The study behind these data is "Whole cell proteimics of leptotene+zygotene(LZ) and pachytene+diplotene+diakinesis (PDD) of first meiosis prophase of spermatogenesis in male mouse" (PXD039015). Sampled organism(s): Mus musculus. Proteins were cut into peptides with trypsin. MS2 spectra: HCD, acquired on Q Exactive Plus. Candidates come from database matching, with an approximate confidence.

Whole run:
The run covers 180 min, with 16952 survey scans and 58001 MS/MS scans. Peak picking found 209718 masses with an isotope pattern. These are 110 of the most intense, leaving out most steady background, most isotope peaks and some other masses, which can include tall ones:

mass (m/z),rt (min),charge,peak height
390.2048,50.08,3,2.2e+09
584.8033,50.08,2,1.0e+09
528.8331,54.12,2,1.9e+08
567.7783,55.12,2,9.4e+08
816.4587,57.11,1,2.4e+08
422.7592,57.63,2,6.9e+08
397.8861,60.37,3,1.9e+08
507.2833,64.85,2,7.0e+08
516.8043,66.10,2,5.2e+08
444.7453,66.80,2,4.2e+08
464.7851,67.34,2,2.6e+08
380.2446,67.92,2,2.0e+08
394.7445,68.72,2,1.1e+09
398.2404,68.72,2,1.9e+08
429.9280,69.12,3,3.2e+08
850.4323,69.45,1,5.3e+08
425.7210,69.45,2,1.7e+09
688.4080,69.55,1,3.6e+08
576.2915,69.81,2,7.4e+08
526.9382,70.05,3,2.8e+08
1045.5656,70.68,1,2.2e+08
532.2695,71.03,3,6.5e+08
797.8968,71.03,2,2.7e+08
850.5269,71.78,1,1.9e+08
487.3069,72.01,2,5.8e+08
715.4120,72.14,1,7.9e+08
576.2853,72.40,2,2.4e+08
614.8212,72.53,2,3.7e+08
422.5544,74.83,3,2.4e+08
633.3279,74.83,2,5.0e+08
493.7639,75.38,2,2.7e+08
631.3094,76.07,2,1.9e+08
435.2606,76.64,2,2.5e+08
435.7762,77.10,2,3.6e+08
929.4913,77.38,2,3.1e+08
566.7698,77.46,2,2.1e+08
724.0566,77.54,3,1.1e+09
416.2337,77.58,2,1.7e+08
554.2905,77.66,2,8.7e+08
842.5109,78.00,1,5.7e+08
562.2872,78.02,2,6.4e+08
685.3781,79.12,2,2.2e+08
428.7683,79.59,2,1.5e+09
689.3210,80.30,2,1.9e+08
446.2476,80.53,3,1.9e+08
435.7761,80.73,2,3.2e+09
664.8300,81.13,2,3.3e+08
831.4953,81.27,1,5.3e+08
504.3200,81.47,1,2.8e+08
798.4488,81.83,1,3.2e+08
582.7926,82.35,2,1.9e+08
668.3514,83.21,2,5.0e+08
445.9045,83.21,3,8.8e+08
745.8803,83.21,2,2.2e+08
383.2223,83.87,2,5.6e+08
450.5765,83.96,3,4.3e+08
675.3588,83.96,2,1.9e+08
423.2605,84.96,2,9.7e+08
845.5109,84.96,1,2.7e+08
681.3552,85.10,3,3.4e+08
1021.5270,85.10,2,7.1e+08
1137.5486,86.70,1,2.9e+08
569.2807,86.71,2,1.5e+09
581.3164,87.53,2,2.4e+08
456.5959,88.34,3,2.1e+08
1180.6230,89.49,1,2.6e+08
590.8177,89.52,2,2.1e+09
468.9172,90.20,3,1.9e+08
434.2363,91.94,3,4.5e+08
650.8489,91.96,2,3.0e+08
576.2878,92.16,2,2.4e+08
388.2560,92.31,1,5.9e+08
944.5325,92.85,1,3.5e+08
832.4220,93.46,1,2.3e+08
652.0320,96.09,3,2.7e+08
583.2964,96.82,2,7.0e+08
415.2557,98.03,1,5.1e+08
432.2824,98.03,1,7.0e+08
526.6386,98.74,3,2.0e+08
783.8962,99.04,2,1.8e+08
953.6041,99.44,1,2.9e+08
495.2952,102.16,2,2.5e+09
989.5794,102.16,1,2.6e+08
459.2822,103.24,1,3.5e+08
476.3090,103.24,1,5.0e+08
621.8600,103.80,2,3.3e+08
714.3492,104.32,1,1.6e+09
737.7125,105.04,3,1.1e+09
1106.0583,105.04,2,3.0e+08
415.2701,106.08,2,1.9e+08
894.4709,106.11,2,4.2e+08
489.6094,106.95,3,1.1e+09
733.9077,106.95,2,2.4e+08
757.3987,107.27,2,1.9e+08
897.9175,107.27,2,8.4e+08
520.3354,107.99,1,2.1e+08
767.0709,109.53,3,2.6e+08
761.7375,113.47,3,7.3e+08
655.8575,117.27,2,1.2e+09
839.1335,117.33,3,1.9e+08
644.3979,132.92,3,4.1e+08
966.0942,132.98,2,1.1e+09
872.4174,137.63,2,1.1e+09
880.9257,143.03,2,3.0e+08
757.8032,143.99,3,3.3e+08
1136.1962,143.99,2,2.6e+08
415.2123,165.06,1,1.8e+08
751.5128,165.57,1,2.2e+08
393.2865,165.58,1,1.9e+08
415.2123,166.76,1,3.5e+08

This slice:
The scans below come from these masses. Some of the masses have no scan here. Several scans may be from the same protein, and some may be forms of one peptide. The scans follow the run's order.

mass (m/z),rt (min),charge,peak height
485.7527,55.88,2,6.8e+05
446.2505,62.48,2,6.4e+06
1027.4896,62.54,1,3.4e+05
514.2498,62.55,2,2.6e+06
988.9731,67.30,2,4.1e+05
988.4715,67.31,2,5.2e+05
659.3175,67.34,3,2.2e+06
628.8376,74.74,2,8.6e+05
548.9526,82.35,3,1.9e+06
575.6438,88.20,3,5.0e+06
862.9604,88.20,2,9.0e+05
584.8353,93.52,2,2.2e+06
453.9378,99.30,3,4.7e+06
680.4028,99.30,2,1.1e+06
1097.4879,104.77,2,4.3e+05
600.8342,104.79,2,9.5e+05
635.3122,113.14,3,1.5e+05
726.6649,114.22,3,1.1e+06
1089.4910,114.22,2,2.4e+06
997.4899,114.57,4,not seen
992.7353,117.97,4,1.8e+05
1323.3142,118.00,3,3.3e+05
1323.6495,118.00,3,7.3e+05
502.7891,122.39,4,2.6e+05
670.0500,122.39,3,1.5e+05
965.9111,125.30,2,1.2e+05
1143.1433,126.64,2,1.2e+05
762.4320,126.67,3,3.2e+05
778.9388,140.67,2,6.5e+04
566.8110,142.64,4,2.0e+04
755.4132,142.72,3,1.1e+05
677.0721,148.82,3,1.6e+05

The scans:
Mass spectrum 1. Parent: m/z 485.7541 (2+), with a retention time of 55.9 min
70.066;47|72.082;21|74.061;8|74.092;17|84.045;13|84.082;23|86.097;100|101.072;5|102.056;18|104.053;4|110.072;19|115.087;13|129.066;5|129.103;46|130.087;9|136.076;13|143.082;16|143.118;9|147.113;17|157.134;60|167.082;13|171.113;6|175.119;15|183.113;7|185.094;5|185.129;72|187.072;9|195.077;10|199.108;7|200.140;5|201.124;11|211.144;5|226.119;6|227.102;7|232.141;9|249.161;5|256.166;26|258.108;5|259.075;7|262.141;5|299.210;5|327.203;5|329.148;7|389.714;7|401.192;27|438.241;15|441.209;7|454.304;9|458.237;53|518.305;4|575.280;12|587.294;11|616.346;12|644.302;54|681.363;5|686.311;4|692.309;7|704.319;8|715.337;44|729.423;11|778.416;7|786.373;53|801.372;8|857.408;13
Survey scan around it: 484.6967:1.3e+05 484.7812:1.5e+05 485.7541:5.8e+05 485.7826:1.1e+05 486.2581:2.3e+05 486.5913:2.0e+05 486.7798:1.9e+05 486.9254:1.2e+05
Rank 1: LAAAGEPEGR (0.99)
Source protein: Transmembrane protein 41A (Tmem41a, Q9D8U2)
Peak assignments:
70.066	immonium P
84.045	immonium E-H2O
86.097	immonium L/I
101.072	AG-CO internal
102.056	immonium E
115.087	AA-CO internal
129.066	AG internal
143.082	AA internal
157.134	a_2
175.119	y_1
185.129	b_2
187.072	GE internal
199.108	EP-CO internal
227.102	EP internal
232.141	y_2
256.166	b_3
258.108	AGE internal
299.210	a_4
327.203	b_4
329.148	AAGE internal
441.209	y_4-NH3
458.237	y_4
644.302	y_6
715.337	y_7
786.373	y_8
857.408	y_9

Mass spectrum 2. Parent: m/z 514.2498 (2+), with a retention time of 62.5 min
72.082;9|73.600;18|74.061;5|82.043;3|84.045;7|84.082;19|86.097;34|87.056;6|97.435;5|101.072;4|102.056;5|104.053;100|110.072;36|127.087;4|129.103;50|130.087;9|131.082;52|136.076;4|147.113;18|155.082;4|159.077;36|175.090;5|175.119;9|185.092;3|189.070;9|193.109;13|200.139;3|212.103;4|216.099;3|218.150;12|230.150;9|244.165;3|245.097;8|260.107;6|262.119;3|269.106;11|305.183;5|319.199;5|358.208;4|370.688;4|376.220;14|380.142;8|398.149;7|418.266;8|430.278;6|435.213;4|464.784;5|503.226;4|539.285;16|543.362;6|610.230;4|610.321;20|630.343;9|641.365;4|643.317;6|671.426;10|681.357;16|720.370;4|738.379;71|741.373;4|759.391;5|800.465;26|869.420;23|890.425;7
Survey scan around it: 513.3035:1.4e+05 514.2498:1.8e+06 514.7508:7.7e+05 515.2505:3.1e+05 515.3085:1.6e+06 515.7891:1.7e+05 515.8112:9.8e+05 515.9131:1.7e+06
Rank 1: HMEPDLSAK (0.99)
Source protein: Evolutionarily conserved signaling intermediate in Toll pathway, mitochondrial (Ecsit, Q9QZH6)
Peak assignments:
84.045	immonium E-H2O
84.082	immonium K-NH3
86.097	immonium L/I
102.056	immonium E
104.053	immonium M
110.072	immonium H
129.103	y_1-H2O
130.087	y_1-NH3
147.113	y_1
200.139	y_2-H2O
218.150	y_2
269.106	b_2
305.183	y_3
380.142	b_3-H2O
398.149	b_3
418.266	y_4
610.230	b_5
630.343	y_6
741.373	y_7-H2O
759.391	y_7
890.425	y_8

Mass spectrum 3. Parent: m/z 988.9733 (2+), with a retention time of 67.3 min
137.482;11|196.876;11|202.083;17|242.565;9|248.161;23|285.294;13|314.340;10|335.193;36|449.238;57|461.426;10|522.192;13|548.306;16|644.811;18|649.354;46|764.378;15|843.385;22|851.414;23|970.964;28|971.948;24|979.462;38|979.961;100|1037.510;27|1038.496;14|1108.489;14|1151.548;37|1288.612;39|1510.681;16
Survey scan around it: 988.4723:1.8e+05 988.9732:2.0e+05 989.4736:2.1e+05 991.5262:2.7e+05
Rank 1: QGSNSTLHNSVSDTVNSTK at M+1 (0.95)
Source protein: Host cell factor 2 (Hcfc2, Q9D968)
Peak assignments:
202.083	SN internal
248.161	y_2
335.193	y_3
449.238	y_4
548.306	y_5
644.811	y_12(2+)
649.354	y_6
764.378	y_7
851.414	y_8
979.462	parent-H2O(2+)
979.961	parent-NH3(2+)
1037.510	y_10
1108.489	b_11-NH3
1151.548	y_11
1288.612	y_12
1510.681	b_15-NH3

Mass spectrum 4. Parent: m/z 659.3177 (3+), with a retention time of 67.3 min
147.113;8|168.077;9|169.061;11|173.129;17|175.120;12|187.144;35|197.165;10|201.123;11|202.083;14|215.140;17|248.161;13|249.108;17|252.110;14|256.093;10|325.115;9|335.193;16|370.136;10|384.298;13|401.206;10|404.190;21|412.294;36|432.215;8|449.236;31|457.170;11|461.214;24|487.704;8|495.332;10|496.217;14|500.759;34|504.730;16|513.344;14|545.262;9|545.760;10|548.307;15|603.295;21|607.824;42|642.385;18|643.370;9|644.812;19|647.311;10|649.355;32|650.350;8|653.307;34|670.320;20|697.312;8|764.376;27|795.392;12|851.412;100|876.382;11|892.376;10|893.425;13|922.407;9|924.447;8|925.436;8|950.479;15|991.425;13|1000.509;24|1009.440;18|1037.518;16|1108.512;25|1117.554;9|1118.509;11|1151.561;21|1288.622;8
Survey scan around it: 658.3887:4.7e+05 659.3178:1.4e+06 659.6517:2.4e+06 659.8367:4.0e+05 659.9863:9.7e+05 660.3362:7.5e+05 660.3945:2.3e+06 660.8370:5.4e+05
Rank 1: QGSNSTLHNSVSDTVNSTK (0.99)
Source protein: Host cell factor 2 (Hcfc2, Q9D968)
Peak assignments:
147.113	y_1
168.077	b_2-H2O
169.061	b_2-NH3
173.129	TV-CO internal
187.144	TL-CO internal
201.123	TV internal
202.083	SN internal
215.140	TL internal
248.161	y_2
252.110	HN internal
256.093	b_3-NH3
335.193	y_3
370.136	b_4-NH3
404.190	b_8-H2O(2+)
432.215	y_4-NH3
449.236	y_4
457.170	b_5-NH3
461.214	b_9-H2O(2+)
504.730	b_10-H2O(2+)
548.307	y_5
644.812	y_12(2+)
649.355	y_6
653.307	parent-H2O(3+)
670.320	b_7-H2O
764.376	y_7
795.392	y_15(2+)
851.412	y_8
922.407	b_9-NH3
924.447	y_18(2+)
950.479	y_9
1009.440	b_10-NH3
1037.518	y_10
1108.512	b_11-NH3
1151.561	y_11
1288.622	y_12

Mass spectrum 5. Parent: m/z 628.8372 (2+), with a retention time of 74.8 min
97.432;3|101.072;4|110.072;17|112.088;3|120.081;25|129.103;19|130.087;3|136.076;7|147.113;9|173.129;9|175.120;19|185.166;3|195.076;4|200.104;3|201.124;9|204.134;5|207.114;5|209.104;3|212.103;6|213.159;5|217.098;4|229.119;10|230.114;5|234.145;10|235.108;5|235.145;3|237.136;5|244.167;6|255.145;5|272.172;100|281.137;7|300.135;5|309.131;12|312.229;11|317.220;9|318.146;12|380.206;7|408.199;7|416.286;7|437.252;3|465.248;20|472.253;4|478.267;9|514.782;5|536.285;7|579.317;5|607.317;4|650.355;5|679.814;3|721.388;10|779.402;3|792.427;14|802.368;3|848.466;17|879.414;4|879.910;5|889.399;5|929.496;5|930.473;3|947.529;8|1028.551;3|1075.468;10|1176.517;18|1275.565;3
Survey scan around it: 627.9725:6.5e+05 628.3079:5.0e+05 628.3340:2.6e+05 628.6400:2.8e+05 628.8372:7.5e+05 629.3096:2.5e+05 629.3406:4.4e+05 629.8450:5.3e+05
Rank 1: VEVHAAATPFSK (0.99)
Source protein: Host cell factor 2 (Hcfc2, Q9D968)
Peak assignments:
110.072	immonium H
120.081	immonium F
129.103	y_1-H2O
130.087	y_1-NH3
147.113	y_1
201.124	a_2
229.119	b_2
234.145	y_2
437.252	a_4
465.248	b_4
478.267	y_4
514.782	y_10(2+)
536.285	b_5
579.317	y_5
607.317	b_6
650.355	y_6
721.388	y_7
779.402	b_8
792.427	y_8
929.496	y_9
1028.551	y_10

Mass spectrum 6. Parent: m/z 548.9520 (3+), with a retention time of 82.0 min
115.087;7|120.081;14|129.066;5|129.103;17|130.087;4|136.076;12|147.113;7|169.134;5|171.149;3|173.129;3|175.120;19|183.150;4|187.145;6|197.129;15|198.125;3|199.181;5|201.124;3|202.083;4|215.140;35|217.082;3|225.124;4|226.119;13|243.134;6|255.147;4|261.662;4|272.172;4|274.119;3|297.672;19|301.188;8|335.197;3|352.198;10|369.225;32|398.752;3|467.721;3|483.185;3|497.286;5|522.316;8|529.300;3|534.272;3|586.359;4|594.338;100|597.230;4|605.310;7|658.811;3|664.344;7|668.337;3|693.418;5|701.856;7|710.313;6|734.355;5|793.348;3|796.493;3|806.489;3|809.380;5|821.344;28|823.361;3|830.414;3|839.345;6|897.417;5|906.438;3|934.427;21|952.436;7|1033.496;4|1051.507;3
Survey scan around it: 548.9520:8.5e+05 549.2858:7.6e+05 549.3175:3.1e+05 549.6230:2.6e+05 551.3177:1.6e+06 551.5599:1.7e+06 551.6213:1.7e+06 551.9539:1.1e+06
Rank 1: EISEEHNLVPQPPR (0.99)
Source protein: DNA polymerase delta subunit 2 (Pold2, O35654)
Peak assignments:
169.134	VP-CO internal
173.129	IS-CO internal
175.120	y_1
197.129	VP internal
198.125	PQ-CO internal
201.124	IS internal
215.140	a_2
217.082	SE internal
225.124	b_2-H2O
226.119	PQ internal
243.134	b_2
255.147	y_2-NH3
272.172	y_2
297.672	y_5(2+)
352.198	y_3-NH3
369.225	y_3
467.721	b_8-H2O(2+)
483.185	SEEH internal
497.286	y_4
529.300	y_9(2+)
594.338	y_5
701.856	y_12(2+)
806.489	y_7
821.344	b_7-H2O
934.427	b_8-H2O
952.436	b_8
1033.496	b_9-H2O
1051.507	b_9

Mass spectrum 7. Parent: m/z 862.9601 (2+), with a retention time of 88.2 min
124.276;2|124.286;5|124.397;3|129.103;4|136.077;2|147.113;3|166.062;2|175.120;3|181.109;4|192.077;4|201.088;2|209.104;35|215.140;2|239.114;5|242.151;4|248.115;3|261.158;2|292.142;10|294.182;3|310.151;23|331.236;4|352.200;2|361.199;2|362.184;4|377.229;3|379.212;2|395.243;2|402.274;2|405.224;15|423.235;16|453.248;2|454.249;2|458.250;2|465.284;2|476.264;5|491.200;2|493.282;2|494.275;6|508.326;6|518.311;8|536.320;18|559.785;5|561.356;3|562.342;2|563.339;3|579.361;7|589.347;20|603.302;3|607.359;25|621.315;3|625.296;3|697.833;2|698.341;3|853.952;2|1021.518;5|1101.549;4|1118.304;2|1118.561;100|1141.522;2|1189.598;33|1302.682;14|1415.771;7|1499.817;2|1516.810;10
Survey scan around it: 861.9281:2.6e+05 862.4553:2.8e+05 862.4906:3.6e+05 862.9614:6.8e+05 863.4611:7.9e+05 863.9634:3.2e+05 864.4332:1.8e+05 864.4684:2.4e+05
Rank 1: AHTLLAPPSASNATFAR (0.99)
Source protein: DNA polymerase delta subunit 2 (Pold2, O35654)
Peak assignments:
175.120	y_1
181.109	a_2
209.104	b_2
215.140	TL internal
239.114	HT internal
292.142	b_3-H2O
310.151	b_3
352.200	HTL internal
395.243	a_4
405.224	b_4-H2O
423.235	b_4
465.284	HTLL internal
476.264	y_4-H2O
494.275	y_4
508.326	a_5
518.311	b_5-H2O
536.320	b_5
559.785	y_11(2+)
579.361	a_6
589.347	b_6-H2O
607.359	b_6
853.952	parent-H2O(2+)
1021.518	y_10
1118.561	y_11
1189.598	y_12
1302.682	y_13
1415.771	y_14
1516.810	y_15

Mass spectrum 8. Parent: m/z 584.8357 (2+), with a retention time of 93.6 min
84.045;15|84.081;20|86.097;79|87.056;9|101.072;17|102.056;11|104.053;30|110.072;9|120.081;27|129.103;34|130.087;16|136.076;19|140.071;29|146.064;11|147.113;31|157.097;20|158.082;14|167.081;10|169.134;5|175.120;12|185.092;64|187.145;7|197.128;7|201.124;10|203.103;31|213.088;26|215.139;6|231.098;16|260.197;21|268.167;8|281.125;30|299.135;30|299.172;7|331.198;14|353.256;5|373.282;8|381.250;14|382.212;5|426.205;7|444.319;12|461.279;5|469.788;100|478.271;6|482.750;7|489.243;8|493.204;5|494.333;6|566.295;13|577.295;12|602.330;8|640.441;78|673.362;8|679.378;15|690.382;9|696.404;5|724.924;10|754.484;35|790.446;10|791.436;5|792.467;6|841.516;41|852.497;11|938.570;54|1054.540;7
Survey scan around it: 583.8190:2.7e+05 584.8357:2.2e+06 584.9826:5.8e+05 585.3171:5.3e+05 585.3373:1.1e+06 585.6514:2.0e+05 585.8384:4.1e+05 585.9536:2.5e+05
Rank 1: ETPSNPVAILK (0.99)
Source protein: Host cell factor 2 (Hcfc2, Q9D968)
Peak assignments:
84.045	immonium E-H2O
84.081	immonium K-NH3
86.097	immonium L/I
87.056	immonium N
102.056	a_1
129.103	y_1-H2O
130.087	y_1-NH3
147.113	y_1
157.097	PS-CO internal
167.081	PS-H2O internal
169.134	PV-CO internal
185.092	PS internal
197.128	PV internal
203.103	a_2
213.088	b_2-H2O
231.098	b_2
260.197	y_2
268.167	PVA internal
281.125	PSN-H2O internal
299.135	PSN internal
373.282	y_3
381.250	PVAI internal
382.212	NPVA internal
444.319	y_4
461.279	y_9-NH3(2+)
469.788	y_9(2+)
494.333	PVAIL internal
566.295	PSNPVA internal
640.441	y_6
754.484	y_7
841.516	y_8
938.570	y_9

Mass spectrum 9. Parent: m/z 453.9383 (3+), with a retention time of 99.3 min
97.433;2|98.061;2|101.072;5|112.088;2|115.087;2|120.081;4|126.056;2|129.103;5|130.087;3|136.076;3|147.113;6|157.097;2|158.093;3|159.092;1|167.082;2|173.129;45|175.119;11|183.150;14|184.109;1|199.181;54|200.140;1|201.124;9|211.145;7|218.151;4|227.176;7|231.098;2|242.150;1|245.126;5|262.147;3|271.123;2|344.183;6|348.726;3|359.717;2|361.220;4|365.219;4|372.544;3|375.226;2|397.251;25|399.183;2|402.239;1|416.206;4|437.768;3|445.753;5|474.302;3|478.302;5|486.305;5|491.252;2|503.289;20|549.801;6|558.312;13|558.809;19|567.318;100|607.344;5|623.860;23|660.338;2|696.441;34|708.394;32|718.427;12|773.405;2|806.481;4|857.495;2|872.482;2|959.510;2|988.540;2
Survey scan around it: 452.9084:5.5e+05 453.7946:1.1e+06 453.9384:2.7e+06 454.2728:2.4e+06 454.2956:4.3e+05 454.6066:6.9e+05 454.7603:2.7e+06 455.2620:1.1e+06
Rank 1: LIQMRPFLVSR (0.99)
Source protein: DNA polymerase delta subunit 2 (Pold2, O35654)
Peak assignments:
101.072	immonium Q
112.088	immonium R-NH3
120.081	immonium F
158.093	y_1-NH3
175.119	y_1
199.181	a_2
227.176	b_2
242.150	IQ internal
245.126	y_2-NH3
359.717	y_6(2+)
361.220	y_3
416.206	QMR internal
437.768	y_7(2+)
474.302	y_4
503.289	y_8(2+)
558.312	y_9-H2O(2+)
558.809	y_9-NH3(2+)
567.318	y_9(2+)
623.860	y_10(2+)
718.427	y_6
857.495	y_7-NH3
988.540	y_8-NH3
Probably co-isolated: SLTELFAK, charge 2, m/z 454.76; its peaks: y_1 147.113, b_2 201.124, y_2 218.151, y_3 365.219, y_4 478.302, y_5 607.344, y_6 708.394

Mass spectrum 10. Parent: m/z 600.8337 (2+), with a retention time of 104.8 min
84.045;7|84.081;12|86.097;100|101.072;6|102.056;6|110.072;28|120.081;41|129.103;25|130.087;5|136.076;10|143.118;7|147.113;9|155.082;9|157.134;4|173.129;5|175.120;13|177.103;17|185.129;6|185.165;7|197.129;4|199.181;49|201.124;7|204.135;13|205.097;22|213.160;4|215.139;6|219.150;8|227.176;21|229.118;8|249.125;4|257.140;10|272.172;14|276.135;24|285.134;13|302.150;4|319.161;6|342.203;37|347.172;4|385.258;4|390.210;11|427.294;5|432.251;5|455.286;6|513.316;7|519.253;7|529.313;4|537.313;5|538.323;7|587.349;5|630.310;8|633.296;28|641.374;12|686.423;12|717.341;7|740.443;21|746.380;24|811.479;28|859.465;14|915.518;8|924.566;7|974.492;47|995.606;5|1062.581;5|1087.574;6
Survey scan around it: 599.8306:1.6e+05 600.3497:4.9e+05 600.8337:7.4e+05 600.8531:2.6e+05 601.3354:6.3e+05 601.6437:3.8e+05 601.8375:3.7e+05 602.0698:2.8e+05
Rank 1: LLDLLNEGSAR (0.99)
Source protein: Kinesin-like protein KIF22 (Kif22, Q3V300)
Peak assignments:
84.045	immonium E-H2O
86.097	immonium L/I
102.056	immonium E
175.120	y_1
199.181	a_2
201.124	LD-CO internal
227.176	b_2
229.118	LD internal
342.203	b_3
390.210	y_4
427.294	a_4
455.286	b_4
519.253	y_5
633.296	y_6
746.380	y_7
859.465	y_8
974.492	y_9
1087.574	y_10

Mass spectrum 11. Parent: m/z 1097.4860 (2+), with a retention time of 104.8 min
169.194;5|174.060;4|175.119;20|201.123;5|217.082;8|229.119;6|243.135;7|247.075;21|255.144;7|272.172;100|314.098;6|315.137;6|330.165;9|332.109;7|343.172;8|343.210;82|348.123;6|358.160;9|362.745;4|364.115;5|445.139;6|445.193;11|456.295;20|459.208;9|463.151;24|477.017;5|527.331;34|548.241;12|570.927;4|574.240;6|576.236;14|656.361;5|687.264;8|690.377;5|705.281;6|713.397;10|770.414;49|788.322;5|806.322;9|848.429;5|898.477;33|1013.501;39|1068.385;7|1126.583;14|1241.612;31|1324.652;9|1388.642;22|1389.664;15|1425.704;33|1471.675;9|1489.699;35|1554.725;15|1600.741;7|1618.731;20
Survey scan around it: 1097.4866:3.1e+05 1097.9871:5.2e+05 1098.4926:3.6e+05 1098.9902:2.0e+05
Rank 1: MDTDLETM(+15.99)DLDQGGEALAPR (0.99)
Source protein: U5 small nuclear ribonucleoprotein 200 kDa helicase (Snrnp200, Q6P4T2)
Peak assignments:
175.119	y_1
201.123	DL-CO internal
217.082	DT internal
229.119	DL internal
243.135	LE internal
247.075	b_2
255.144	y_2-NH3
272.172	y_2
314.098	DTD-H2O internal
330.165	TDL internal
332.109	DTD internal
343.210	y_3
348.123	b_3
358.160	DLE internal
364.115	TM(+15.99)D internal
445.139	b_4-H2O
445.193	DTDL internal
456.295	y_4
459.208	TDLE internal
463.151	b_4
527.331	y_5
548.241	a_5
576.236	b_5
687.264	b_6-H2O
705.281	b_6
713.397	y_7
770.414	y_8
788.322	b_7-H2O
806.322	b_7
898.477	y_9
1013.501	y_10
1068.385	b_9
1126.583	y_11
1241.612	y_12
1324.652	y_13-CH4SO
1388.642	y_13
1425.704	y_14-CH4SO
1471.675	y_14-H2O
1489.699	y_14
1600.741	y_15-H2O
1618.731	y_15

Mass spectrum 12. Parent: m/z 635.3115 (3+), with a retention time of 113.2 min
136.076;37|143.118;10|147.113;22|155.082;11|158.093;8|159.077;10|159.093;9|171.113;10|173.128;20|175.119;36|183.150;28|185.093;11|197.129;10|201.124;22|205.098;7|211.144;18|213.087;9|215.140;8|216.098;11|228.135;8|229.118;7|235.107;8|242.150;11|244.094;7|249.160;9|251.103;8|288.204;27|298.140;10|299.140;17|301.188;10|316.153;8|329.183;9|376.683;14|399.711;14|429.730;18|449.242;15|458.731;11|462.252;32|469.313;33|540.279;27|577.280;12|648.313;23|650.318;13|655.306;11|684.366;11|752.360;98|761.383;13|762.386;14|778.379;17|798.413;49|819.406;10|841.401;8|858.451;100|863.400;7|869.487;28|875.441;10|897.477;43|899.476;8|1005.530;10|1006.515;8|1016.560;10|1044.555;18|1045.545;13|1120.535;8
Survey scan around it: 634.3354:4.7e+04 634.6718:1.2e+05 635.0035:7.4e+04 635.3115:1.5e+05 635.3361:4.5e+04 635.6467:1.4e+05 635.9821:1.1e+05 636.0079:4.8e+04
Rank 1: MTSYIIDSLQPDTTYR (0.90)
Source protein: Fibronectin type-III domain-containing protein 3A (Fndc3a, Q8BX90)
Peak assignments:
136.076	immonium Y
158.093	y_1-NH3
175.119	y_1
205.098	a_2
298.140	IDS-H2O internal
316.153	IDS internal
329.183	SLQ internal
376.683	y_6(2+)
540.279	y_4
655.306	y_5
752.360	y_6
863.400	y_7-NH3

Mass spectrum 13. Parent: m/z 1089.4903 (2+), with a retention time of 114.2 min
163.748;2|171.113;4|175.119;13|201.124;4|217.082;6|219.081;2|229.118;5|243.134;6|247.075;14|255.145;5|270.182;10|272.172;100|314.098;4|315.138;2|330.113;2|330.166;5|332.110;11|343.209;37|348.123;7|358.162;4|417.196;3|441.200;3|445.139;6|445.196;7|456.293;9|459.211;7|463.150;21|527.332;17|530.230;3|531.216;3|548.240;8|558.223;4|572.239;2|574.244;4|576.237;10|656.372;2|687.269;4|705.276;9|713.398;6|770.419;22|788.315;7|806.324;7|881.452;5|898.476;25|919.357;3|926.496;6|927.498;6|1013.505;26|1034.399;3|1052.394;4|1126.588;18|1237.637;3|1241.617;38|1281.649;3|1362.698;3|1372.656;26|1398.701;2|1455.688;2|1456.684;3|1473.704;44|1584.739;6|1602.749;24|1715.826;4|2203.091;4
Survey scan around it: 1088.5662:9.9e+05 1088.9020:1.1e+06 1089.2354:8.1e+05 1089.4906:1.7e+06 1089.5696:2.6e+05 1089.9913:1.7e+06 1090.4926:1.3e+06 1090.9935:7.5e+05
Against scan 11, this peptide measures about 15.99 Da lighter. Recurring here: scan 11's y_4, y_5, y_7, y_8, y_9, y_10, y_11 and y_12. Shifted by that mass: that scan's b_9 to 1052.394, y_13 to 1372.656, y_14 to 1473.704, y_15 to 1602.749.
Rank 1: MDTDLETMDLDQGGEALAPR (0.99)
Source protein: U5 small nuclear ribonucleoprotein 200 kDa helicase (Snrnp200, Q6P4T2)
Peak assignments:
175.119	y_1
201.124	DL-CO internal
217.082	DT internal
219.081	a_2
229.118	DL internal
243.134	LE internal
247.075	b_2
255.145	y_2-NH3
272.172	y_2
314.098	DTD-H2O internal
330.113	b_3-H2O
330.166	TDL internal
332.110	DTD internal
343.209	y_3
348.123	b_3
358.162	DLE internal
445.139	b_4-H2O
445.196	DTDL internal
456.293	y_4
459.211	TDLE internal
463.150	b_4
527.332	y_5
548.240	a_5
558.223	b_5-H2O
576.237	b_5
656.372	y_6
687.269	b_6-H2O
705.276	b_6
713.398	y_7
770.419	y_8
788.315	b_7-H2O
806.324	b_7
881.452	y_9-NH3
898.476	y_9
919.357	b_8-H2O
1013.505	y_10
1052.394	b_9
1126.588	y_11
1241.617	y_12
1372.656	y_13
1455.688	y_14-H2O
1456.684	y_14-NH3
1473.704	y_14
1584.739	y_15-H2O
1602.749	y_15
1715.826	y_16

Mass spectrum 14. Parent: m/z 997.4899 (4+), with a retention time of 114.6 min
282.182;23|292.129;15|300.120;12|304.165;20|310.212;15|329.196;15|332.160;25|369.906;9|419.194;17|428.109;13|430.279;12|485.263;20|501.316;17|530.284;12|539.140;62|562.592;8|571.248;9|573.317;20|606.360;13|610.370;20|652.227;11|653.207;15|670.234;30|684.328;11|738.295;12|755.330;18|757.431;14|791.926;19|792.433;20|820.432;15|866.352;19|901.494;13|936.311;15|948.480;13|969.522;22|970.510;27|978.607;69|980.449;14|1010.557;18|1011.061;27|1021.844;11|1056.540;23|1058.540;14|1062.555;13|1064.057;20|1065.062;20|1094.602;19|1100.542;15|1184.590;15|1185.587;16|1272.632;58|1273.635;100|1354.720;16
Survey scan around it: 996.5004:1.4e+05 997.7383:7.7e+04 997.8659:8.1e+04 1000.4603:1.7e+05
Rank 1: VTVYQM(+15.99)SLPSDSTGMEDPTQPHIVGIQSPDQQAALAR at M+3 (0.30) or VTVYQMSLPSDSTGM(+15.99)EDPTQPHIVGIQSPDQQAALAR at M+3 (0.25)
The site of the modification is ambiguous.
Source protein: Evolutionarily conserved signaling intermediate in Toll pathway, mitochondrial (Ecsit, Q9QZH6), if the peptide is right
Peak assignments (best match):
282.182	b_3-H2O
430.279	y_4
485.263	y_9(2+)
501.316	y_5
757.431	y_7
969.522	y_9
1056.540	y_10
1064.057	y_20(2+)
1184.590	y_11
1185.587	y_11+i
1354.720	y_13

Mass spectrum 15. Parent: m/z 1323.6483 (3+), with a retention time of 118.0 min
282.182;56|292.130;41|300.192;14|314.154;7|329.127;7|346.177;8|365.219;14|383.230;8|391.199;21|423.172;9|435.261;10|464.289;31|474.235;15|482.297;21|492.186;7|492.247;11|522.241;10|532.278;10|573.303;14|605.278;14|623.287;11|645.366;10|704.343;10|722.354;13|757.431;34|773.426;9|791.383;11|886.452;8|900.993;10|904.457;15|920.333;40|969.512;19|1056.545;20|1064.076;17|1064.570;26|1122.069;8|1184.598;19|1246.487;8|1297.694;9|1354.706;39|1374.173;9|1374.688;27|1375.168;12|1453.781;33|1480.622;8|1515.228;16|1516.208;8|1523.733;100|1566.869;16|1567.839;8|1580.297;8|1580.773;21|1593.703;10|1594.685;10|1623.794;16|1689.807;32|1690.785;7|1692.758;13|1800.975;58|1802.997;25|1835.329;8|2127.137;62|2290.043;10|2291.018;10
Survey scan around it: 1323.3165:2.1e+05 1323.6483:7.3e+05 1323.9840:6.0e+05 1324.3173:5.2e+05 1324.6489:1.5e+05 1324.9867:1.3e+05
Rank 1: VTVYQMSLPSDSTGMEDPTQPHIVGIQSPDQQAALAR at M+1 (0.90)
Source protein: Evolutionarily conserved signaling intermediate in Toll pathway, mitochondrial (Ecsit, Q9QZH6)
Peak assignments:
282.182	b_3-H2O
292.130	YQ internal
300.192	b_3
391.199	VYQ internal
423.172	YQM internal
492.247	TVYQ internal
522.241	VYQM internal
573.303	b_5-H2O
704.343	b_6-H2O
722.354	b_6
757.431	y_7
791.383	b_7-H2O
900.993	y_17(2+)
904.457	b_8-H2O
969.512	y_9
1056.545	y_10
1064.076	y_20(2+)
1064.570	y_20(2+)+i
1184.598	y_11
1297.694	y_12
1354.706	y_13
1374.173	y_26(2+)
1453.781	y_14
1515.228	y_29-NH3(2+)
1523.733	y_29(2+)
1566.869	y_15
1623.794	y_31(2+)
1800.975	y_17
2127.137	y_20

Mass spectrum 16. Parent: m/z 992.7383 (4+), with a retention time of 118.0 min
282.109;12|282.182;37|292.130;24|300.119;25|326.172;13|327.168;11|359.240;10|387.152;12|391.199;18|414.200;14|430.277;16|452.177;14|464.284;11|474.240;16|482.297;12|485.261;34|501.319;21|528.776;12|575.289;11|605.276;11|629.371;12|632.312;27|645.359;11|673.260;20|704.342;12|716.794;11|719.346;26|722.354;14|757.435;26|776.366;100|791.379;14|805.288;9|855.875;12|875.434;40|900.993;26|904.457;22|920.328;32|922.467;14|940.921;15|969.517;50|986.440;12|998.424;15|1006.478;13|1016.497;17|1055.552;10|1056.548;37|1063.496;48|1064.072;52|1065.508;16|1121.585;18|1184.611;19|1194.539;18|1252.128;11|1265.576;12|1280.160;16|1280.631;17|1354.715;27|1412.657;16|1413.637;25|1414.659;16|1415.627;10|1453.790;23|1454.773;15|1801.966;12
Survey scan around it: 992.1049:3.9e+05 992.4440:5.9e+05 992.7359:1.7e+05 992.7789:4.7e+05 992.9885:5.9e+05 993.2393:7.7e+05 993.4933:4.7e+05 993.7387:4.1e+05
Rank 1: VTVYQMSLPSDSTGMEDPTQPHIVGIQSPDQQAALAR (0.90)
Source protein: Evolutionarily conserved signaling intermediate in Toll pathway, mitochondrial (Ecsit, Q9QZH6)
Peak assignments:
282.109	PSD-H2O internal
282.182	b_3-H2O
300.119	PSD internal
327.168	PTQ internal
359.240	y_3
387.152	PSDS internal
391.199	VYQ internal
430.277	y_4
485.261	y_9(2+)
501.319	y_5
528.776	y_10(2+)
629.371	y_6
704.342	b_6-H2O
722.354	b_6
757.435	y_7
791.379	b_7-H2O
900.993	y_17(2+)
904.457	b_8-H2O
922.467	b_8
969.517	y_9
1055.552	y_20-NH3(2+)
1056.548	y_10
1064.072	y_20(2+)
1121.585	y_21(2+)
1184.611	y_11
1354.715	y_13
1453.790	y_14
Probably co-isolated: FSHDADPEVSYNSIFAMGMVGSGTNNAR, charge 3, m/z 992.11; its peaks: y_4 474.240, y_5 575.289, y_6 632.312, b_6 673.260, y_7 719.346, y_8 776.366, y_9 875.434, b_9 998.424, y_10 1006.478, y_11 1063.496, y_12 1194.539, y_13 1265.576

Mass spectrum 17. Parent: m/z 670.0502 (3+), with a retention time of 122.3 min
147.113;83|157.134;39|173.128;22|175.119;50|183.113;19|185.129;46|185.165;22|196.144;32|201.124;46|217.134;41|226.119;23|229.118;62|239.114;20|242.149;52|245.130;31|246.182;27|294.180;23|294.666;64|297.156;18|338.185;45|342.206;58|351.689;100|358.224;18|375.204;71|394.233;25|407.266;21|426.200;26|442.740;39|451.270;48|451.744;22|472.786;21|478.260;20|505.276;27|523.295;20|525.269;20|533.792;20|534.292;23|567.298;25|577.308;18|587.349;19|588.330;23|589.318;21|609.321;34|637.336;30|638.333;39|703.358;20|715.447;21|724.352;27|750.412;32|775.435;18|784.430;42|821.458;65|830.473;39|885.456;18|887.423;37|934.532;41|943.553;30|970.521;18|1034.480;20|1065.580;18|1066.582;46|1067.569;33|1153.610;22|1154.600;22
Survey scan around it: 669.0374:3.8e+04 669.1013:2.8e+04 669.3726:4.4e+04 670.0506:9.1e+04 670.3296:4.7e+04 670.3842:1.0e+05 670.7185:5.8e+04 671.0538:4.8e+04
Rank 1: LDLVHTAALMLDKNNLVK (0.99)
Source protein: U5 small nuclear ribonucleoprotein 200 kDa helicase (Snrnp200, Q6P4T2)
Peak assignments:
147.113	y_1
201.124	a_2
229.118	b_2
246.182	y_2
294.180	y_5(2+)
338.185	VHT internal
342.206	b_3
358.224	y_6(2+)
451.270	LVHT internal
587.349	y_5
638.333	b_12-H2O(2+)
715.447	y_6
750.412	b_7
775.435	y_14-H2O(2+)
784.430	y_14(2+)
821.458	b_8
830.473	y_7
934.532	b_9
943.553	y_8
1065.580	b_10

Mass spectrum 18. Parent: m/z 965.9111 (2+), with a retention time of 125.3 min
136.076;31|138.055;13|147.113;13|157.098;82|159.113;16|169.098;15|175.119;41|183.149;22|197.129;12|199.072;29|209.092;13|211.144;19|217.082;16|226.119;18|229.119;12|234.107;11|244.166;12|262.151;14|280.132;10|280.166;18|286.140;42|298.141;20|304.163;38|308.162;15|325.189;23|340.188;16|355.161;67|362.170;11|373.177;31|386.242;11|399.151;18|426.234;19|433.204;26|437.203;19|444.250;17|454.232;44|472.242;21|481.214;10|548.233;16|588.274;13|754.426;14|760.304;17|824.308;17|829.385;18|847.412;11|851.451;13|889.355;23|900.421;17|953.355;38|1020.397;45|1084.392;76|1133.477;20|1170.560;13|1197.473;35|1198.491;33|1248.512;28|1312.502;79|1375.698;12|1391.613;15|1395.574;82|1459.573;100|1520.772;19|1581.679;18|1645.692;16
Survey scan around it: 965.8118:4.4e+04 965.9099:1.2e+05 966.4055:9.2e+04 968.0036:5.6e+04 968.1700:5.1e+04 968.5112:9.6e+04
Rank 1: GVESVFDIMEM(+15.99)EDEER (0.99)
Source protein: U5 small nuclear ribonucleoprotein 200 kDa helicase (Snrnp200, Q6P4T2)
Peak assignments:
157.098	b_2
175.119	y_1
199.072	ES-H2O internal
217.082	ES internal
229.119	VE internal
286.140	b_3
304.163	y_2
355.161	b_4-H2O
362.170	VFD internal
373.177	b_4
433.204	y_3
444.250	a_5
454.232	b_5-H2O
472.242	b_5
548.233	y_4
824.308	y_6
847.412	b_8
889.355	y_7-CH4SO
953.355	y_7
1020.397	y_8-CH4SO
1084.392	y_8
1133.477	y_9-CH4SO
1197.473	y_9
1248.512	y_10-CH4SO
1312.502	y_10
1395.574	y_11-CH4SO
1459.573	y_11
1581.679	y_13-CH4SO
1645.692	y_13

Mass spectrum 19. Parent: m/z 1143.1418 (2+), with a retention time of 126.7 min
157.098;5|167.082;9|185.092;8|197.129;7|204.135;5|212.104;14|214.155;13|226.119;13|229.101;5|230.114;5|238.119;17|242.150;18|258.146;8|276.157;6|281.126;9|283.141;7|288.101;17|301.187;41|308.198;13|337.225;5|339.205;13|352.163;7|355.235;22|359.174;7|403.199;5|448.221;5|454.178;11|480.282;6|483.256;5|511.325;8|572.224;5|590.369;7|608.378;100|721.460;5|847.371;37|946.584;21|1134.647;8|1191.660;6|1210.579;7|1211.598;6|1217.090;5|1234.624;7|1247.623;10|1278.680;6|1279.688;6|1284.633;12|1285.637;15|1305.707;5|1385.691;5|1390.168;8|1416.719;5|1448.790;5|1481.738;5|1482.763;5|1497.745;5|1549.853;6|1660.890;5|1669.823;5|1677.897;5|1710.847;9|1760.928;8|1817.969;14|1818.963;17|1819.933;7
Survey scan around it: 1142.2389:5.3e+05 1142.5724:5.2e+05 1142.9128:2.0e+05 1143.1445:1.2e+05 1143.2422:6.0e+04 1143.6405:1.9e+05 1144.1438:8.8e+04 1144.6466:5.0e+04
Rank 1: QILLGPNTGLSGGMPGALPPLPGK (0.98)
Source protein: Mitochondrial import receptor subunit TOM22 homolog (Tomm22, Q9CPQ3)
Peak assignments:
204.135	y_2
212.104	PN internal
214.155	a_2
226.119	PGA internal
229.101	MP internal
242.150	b_2
258.146	GLS internal
301.187	y_3
308.198	LPP internal
337.225	b_3-H2O
339.205	PGAL internal
355.235	b_3
483.256	PNTGL internal
511.325	y_5
608.378	y_6
721.460	y_7
946.584	y_10
1134.647	y_12
1191.660	y_13
1278.680	y_14
1279.688	y_14+i
1448.790	y_16
1549.853	y_17
1660.890	b_18-NH3
1677.897	b_18
1760.928	y_19
1817.969	y_20
1818.963	y_20+i

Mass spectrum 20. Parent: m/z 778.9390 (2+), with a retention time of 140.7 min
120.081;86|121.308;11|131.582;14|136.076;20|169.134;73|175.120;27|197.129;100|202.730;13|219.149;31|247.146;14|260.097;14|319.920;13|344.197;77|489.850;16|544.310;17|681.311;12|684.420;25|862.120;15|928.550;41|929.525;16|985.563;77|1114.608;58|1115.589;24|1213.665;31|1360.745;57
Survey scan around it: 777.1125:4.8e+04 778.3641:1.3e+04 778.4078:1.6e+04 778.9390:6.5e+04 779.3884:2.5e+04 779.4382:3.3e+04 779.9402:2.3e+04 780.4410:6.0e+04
Rank 1: PVFVEGPFPLWLR (0.99)
Source protein: Evolutionarily conserved signaling intermediate in Toll pathway, mitochondrial (Ecsit, Q9QZH6)
Peak assignments:
120.081	immonium F
169.134	a_2
175.120	y_1
197.129	b_2
219.149	VF-CO internal
247.146	VF internal
344.197	b_3
684.420	y_5
928.550	y_7
985.563	y_8
1114.608	y_9
1213.665	y_10
1360.745	y_11

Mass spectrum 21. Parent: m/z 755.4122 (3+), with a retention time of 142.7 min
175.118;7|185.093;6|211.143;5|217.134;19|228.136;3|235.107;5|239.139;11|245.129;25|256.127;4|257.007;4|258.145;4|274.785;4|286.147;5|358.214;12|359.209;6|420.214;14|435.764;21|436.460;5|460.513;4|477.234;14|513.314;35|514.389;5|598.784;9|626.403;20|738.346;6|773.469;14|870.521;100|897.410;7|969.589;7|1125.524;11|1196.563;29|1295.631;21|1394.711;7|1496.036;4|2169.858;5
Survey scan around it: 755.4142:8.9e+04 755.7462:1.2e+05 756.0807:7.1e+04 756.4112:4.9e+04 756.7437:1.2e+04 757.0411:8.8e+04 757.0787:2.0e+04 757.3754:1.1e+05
Rank 1: SGIMEEHLLDAVVPFLPLQR (0.99)
Source protein: Torsin-2A (Tor2a, Q8R1J9)
Peak assignments:
175.118	y_1
211.143	LP internal
217.134	PF-CO internal
245.129	PF internal
258.145	b_3
358.214	PFL internal
435.764	y_7(2+)
513.314	y_4
598.784	b_11(2+)
626.403	y_5
773.469	y_6
870.521	y_7
897.410	b_8
969.589	y_8
1125.524	b_10
1196.563	b_11
1295.631	b_12
1394.711	b_13

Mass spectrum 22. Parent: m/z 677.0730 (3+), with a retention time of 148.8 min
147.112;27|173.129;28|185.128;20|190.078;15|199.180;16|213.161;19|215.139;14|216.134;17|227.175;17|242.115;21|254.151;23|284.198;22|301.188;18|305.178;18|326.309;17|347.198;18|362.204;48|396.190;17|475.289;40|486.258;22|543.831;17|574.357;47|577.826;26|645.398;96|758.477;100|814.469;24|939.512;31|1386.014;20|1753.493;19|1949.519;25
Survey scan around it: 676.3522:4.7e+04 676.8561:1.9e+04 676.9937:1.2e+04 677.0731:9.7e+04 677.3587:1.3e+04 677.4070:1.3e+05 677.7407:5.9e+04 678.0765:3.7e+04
Rank 1: GTIDVSKLVTGTVLAVLGSAK (0.90)
Source protein: DNA polymerase delta subunit 2 (Pold2, O35654)
Peak assignments:
147.112	y_1
185.128	LA internal
213.161	LV internal
215.139	TI internal
216.134	SK internal
254.151	b_3-H2O
284.198	VLA internal
305.178	y_3
362.204	y_4
475.289	y_5
486.258	b_5
574.357	y_6
577.826	b_12-H2O(2+)
645.398	y_7
758.477	y_8
814.469	b_8

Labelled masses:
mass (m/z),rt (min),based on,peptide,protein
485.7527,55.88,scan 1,LAAAGEPEGR,Tmem41a
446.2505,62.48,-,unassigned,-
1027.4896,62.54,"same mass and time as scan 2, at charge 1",HMEPDLSAK,Ecsit
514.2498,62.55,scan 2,HMEPDLSAK,Ecsit
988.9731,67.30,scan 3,QGSNSTLHNSVSDTVNSTK at M+1,Hcfc2
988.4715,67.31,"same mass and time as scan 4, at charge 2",QGSNSTLHNSVSDTVNSTK,Hcfc2
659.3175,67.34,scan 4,QGSNSTLHNSVSDTVNSTK,Hcfc2
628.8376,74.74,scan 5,VEVHAAATPFSK,Hcfc2
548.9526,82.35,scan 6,EISEEHNLVPQPPR,Pold2
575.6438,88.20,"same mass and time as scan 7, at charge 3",AHTLLAPPSASNATFAR,Pold2
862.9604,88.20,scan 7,AHTLLAPPSASNATFAR,Pold2
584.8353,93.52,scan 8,ETPSNPVAILK,Hcfc2
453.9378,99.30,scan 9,LIQMRPFLVSR,Pold2
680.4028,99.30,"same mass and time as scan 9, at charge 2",LIQMRPFLVSR,Pold2
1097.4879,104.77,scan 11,MDTDLETM(+15.99)DLDQGGEALAPR,Snrnp200
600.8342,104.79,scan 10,LLDLLNEGSAR,Kif22
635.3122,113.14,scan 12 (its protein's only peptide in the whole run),MTSYIIDSLQPDTTYR,Fndc3a (rests on one peptide)
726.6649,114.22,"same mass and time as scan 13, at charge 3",MDTDLETMDLDQGGEALAPR,Snrnp200
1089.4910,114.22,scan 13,MDTDLETMDLDQGGEALAPR,Snrnp200
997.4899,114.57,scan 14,VTVYQM(+15.99)SLPSDSTGMEDPTQPHIVGIQSPDQQAALAR at M+3 (only a guess),"Ecsit, if the peptide is right"
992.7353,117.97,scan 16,VTVYQMSLPSDSTGMEDPTQPHIVGIQSPDQQAALAR,Ecsit
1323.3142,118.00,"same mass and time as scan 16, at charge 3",VTVYQMSLPSDSTGMEDPTQPHIVGIQSPDQQAALAR,Ecsit
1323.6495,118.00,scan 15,VTVYQMSLPSDSTGMEDPTQPHIVGIQSPDQQAALAR at M+1,Ecsit
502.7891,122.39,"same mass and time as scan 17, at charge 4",LDLVHTAALMLDKNNLVK,Snrnp200
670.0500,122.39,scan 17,LDLVHTAALMLDKNNLVK,Snrnp200
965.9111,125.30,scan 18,GVESVFDIMEM(+15.99)EDEER,Snrnp200
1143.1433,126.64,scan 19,QILLGPNTGLSGGMPGALPPLPGK,Tomm22
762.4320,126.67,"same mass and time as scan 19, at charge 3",QILLGPNTGLSGGMPGALPPLPGK,Tomm22
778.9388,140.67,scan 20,PVFVEGPFPLWLR,Ecsit
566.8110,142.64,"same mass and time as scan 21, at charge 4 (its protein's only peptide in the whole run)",SGIMEEHLLDAVVPFLPLQR,Tor2a (rests on one peptide)
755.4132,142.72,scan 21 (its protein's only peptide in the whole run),SGIMEEHLLDAVVPFLPLQR,Tor2a (rests on one peptide)
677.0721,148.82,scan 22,GTIDVSKLVTGTVLAVLGSAK,Pold2

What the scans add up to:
- Scans 2, 15, 16 and 20: 3 peptides of Evolutionarily conserved signaling intermediate in Toll pathway, mitochondrial (Ecsit, Q9QZH6). These scans cover residues 233-278 and 284-296 of its 435 residues. Scan 14 may belong here too.
- Scans 3, 4, 5 and 8: 3 peptides of Host cell factor 2 (Hcfc2, Q9D968). These scans cover residues 419-437 and 501-523 of its 722 residues.
- Scans 6, 7, 9 and 22: 4 peptides of DNA polymerase delta subunit 2 (Pold2, O35654). These scans cover residues 10-26, 58-68, 110-123 and 146-166 of its 469 residues.
- Scans 11, 13, 17 and 18: 3 peptides of U5 small nuclear ribonucleoprotein 200 kDa helicase (Snrnp200, Q6P4T2). These scans cover residues 387-406, 954-971 and 1978-1993 of its 2136 residues.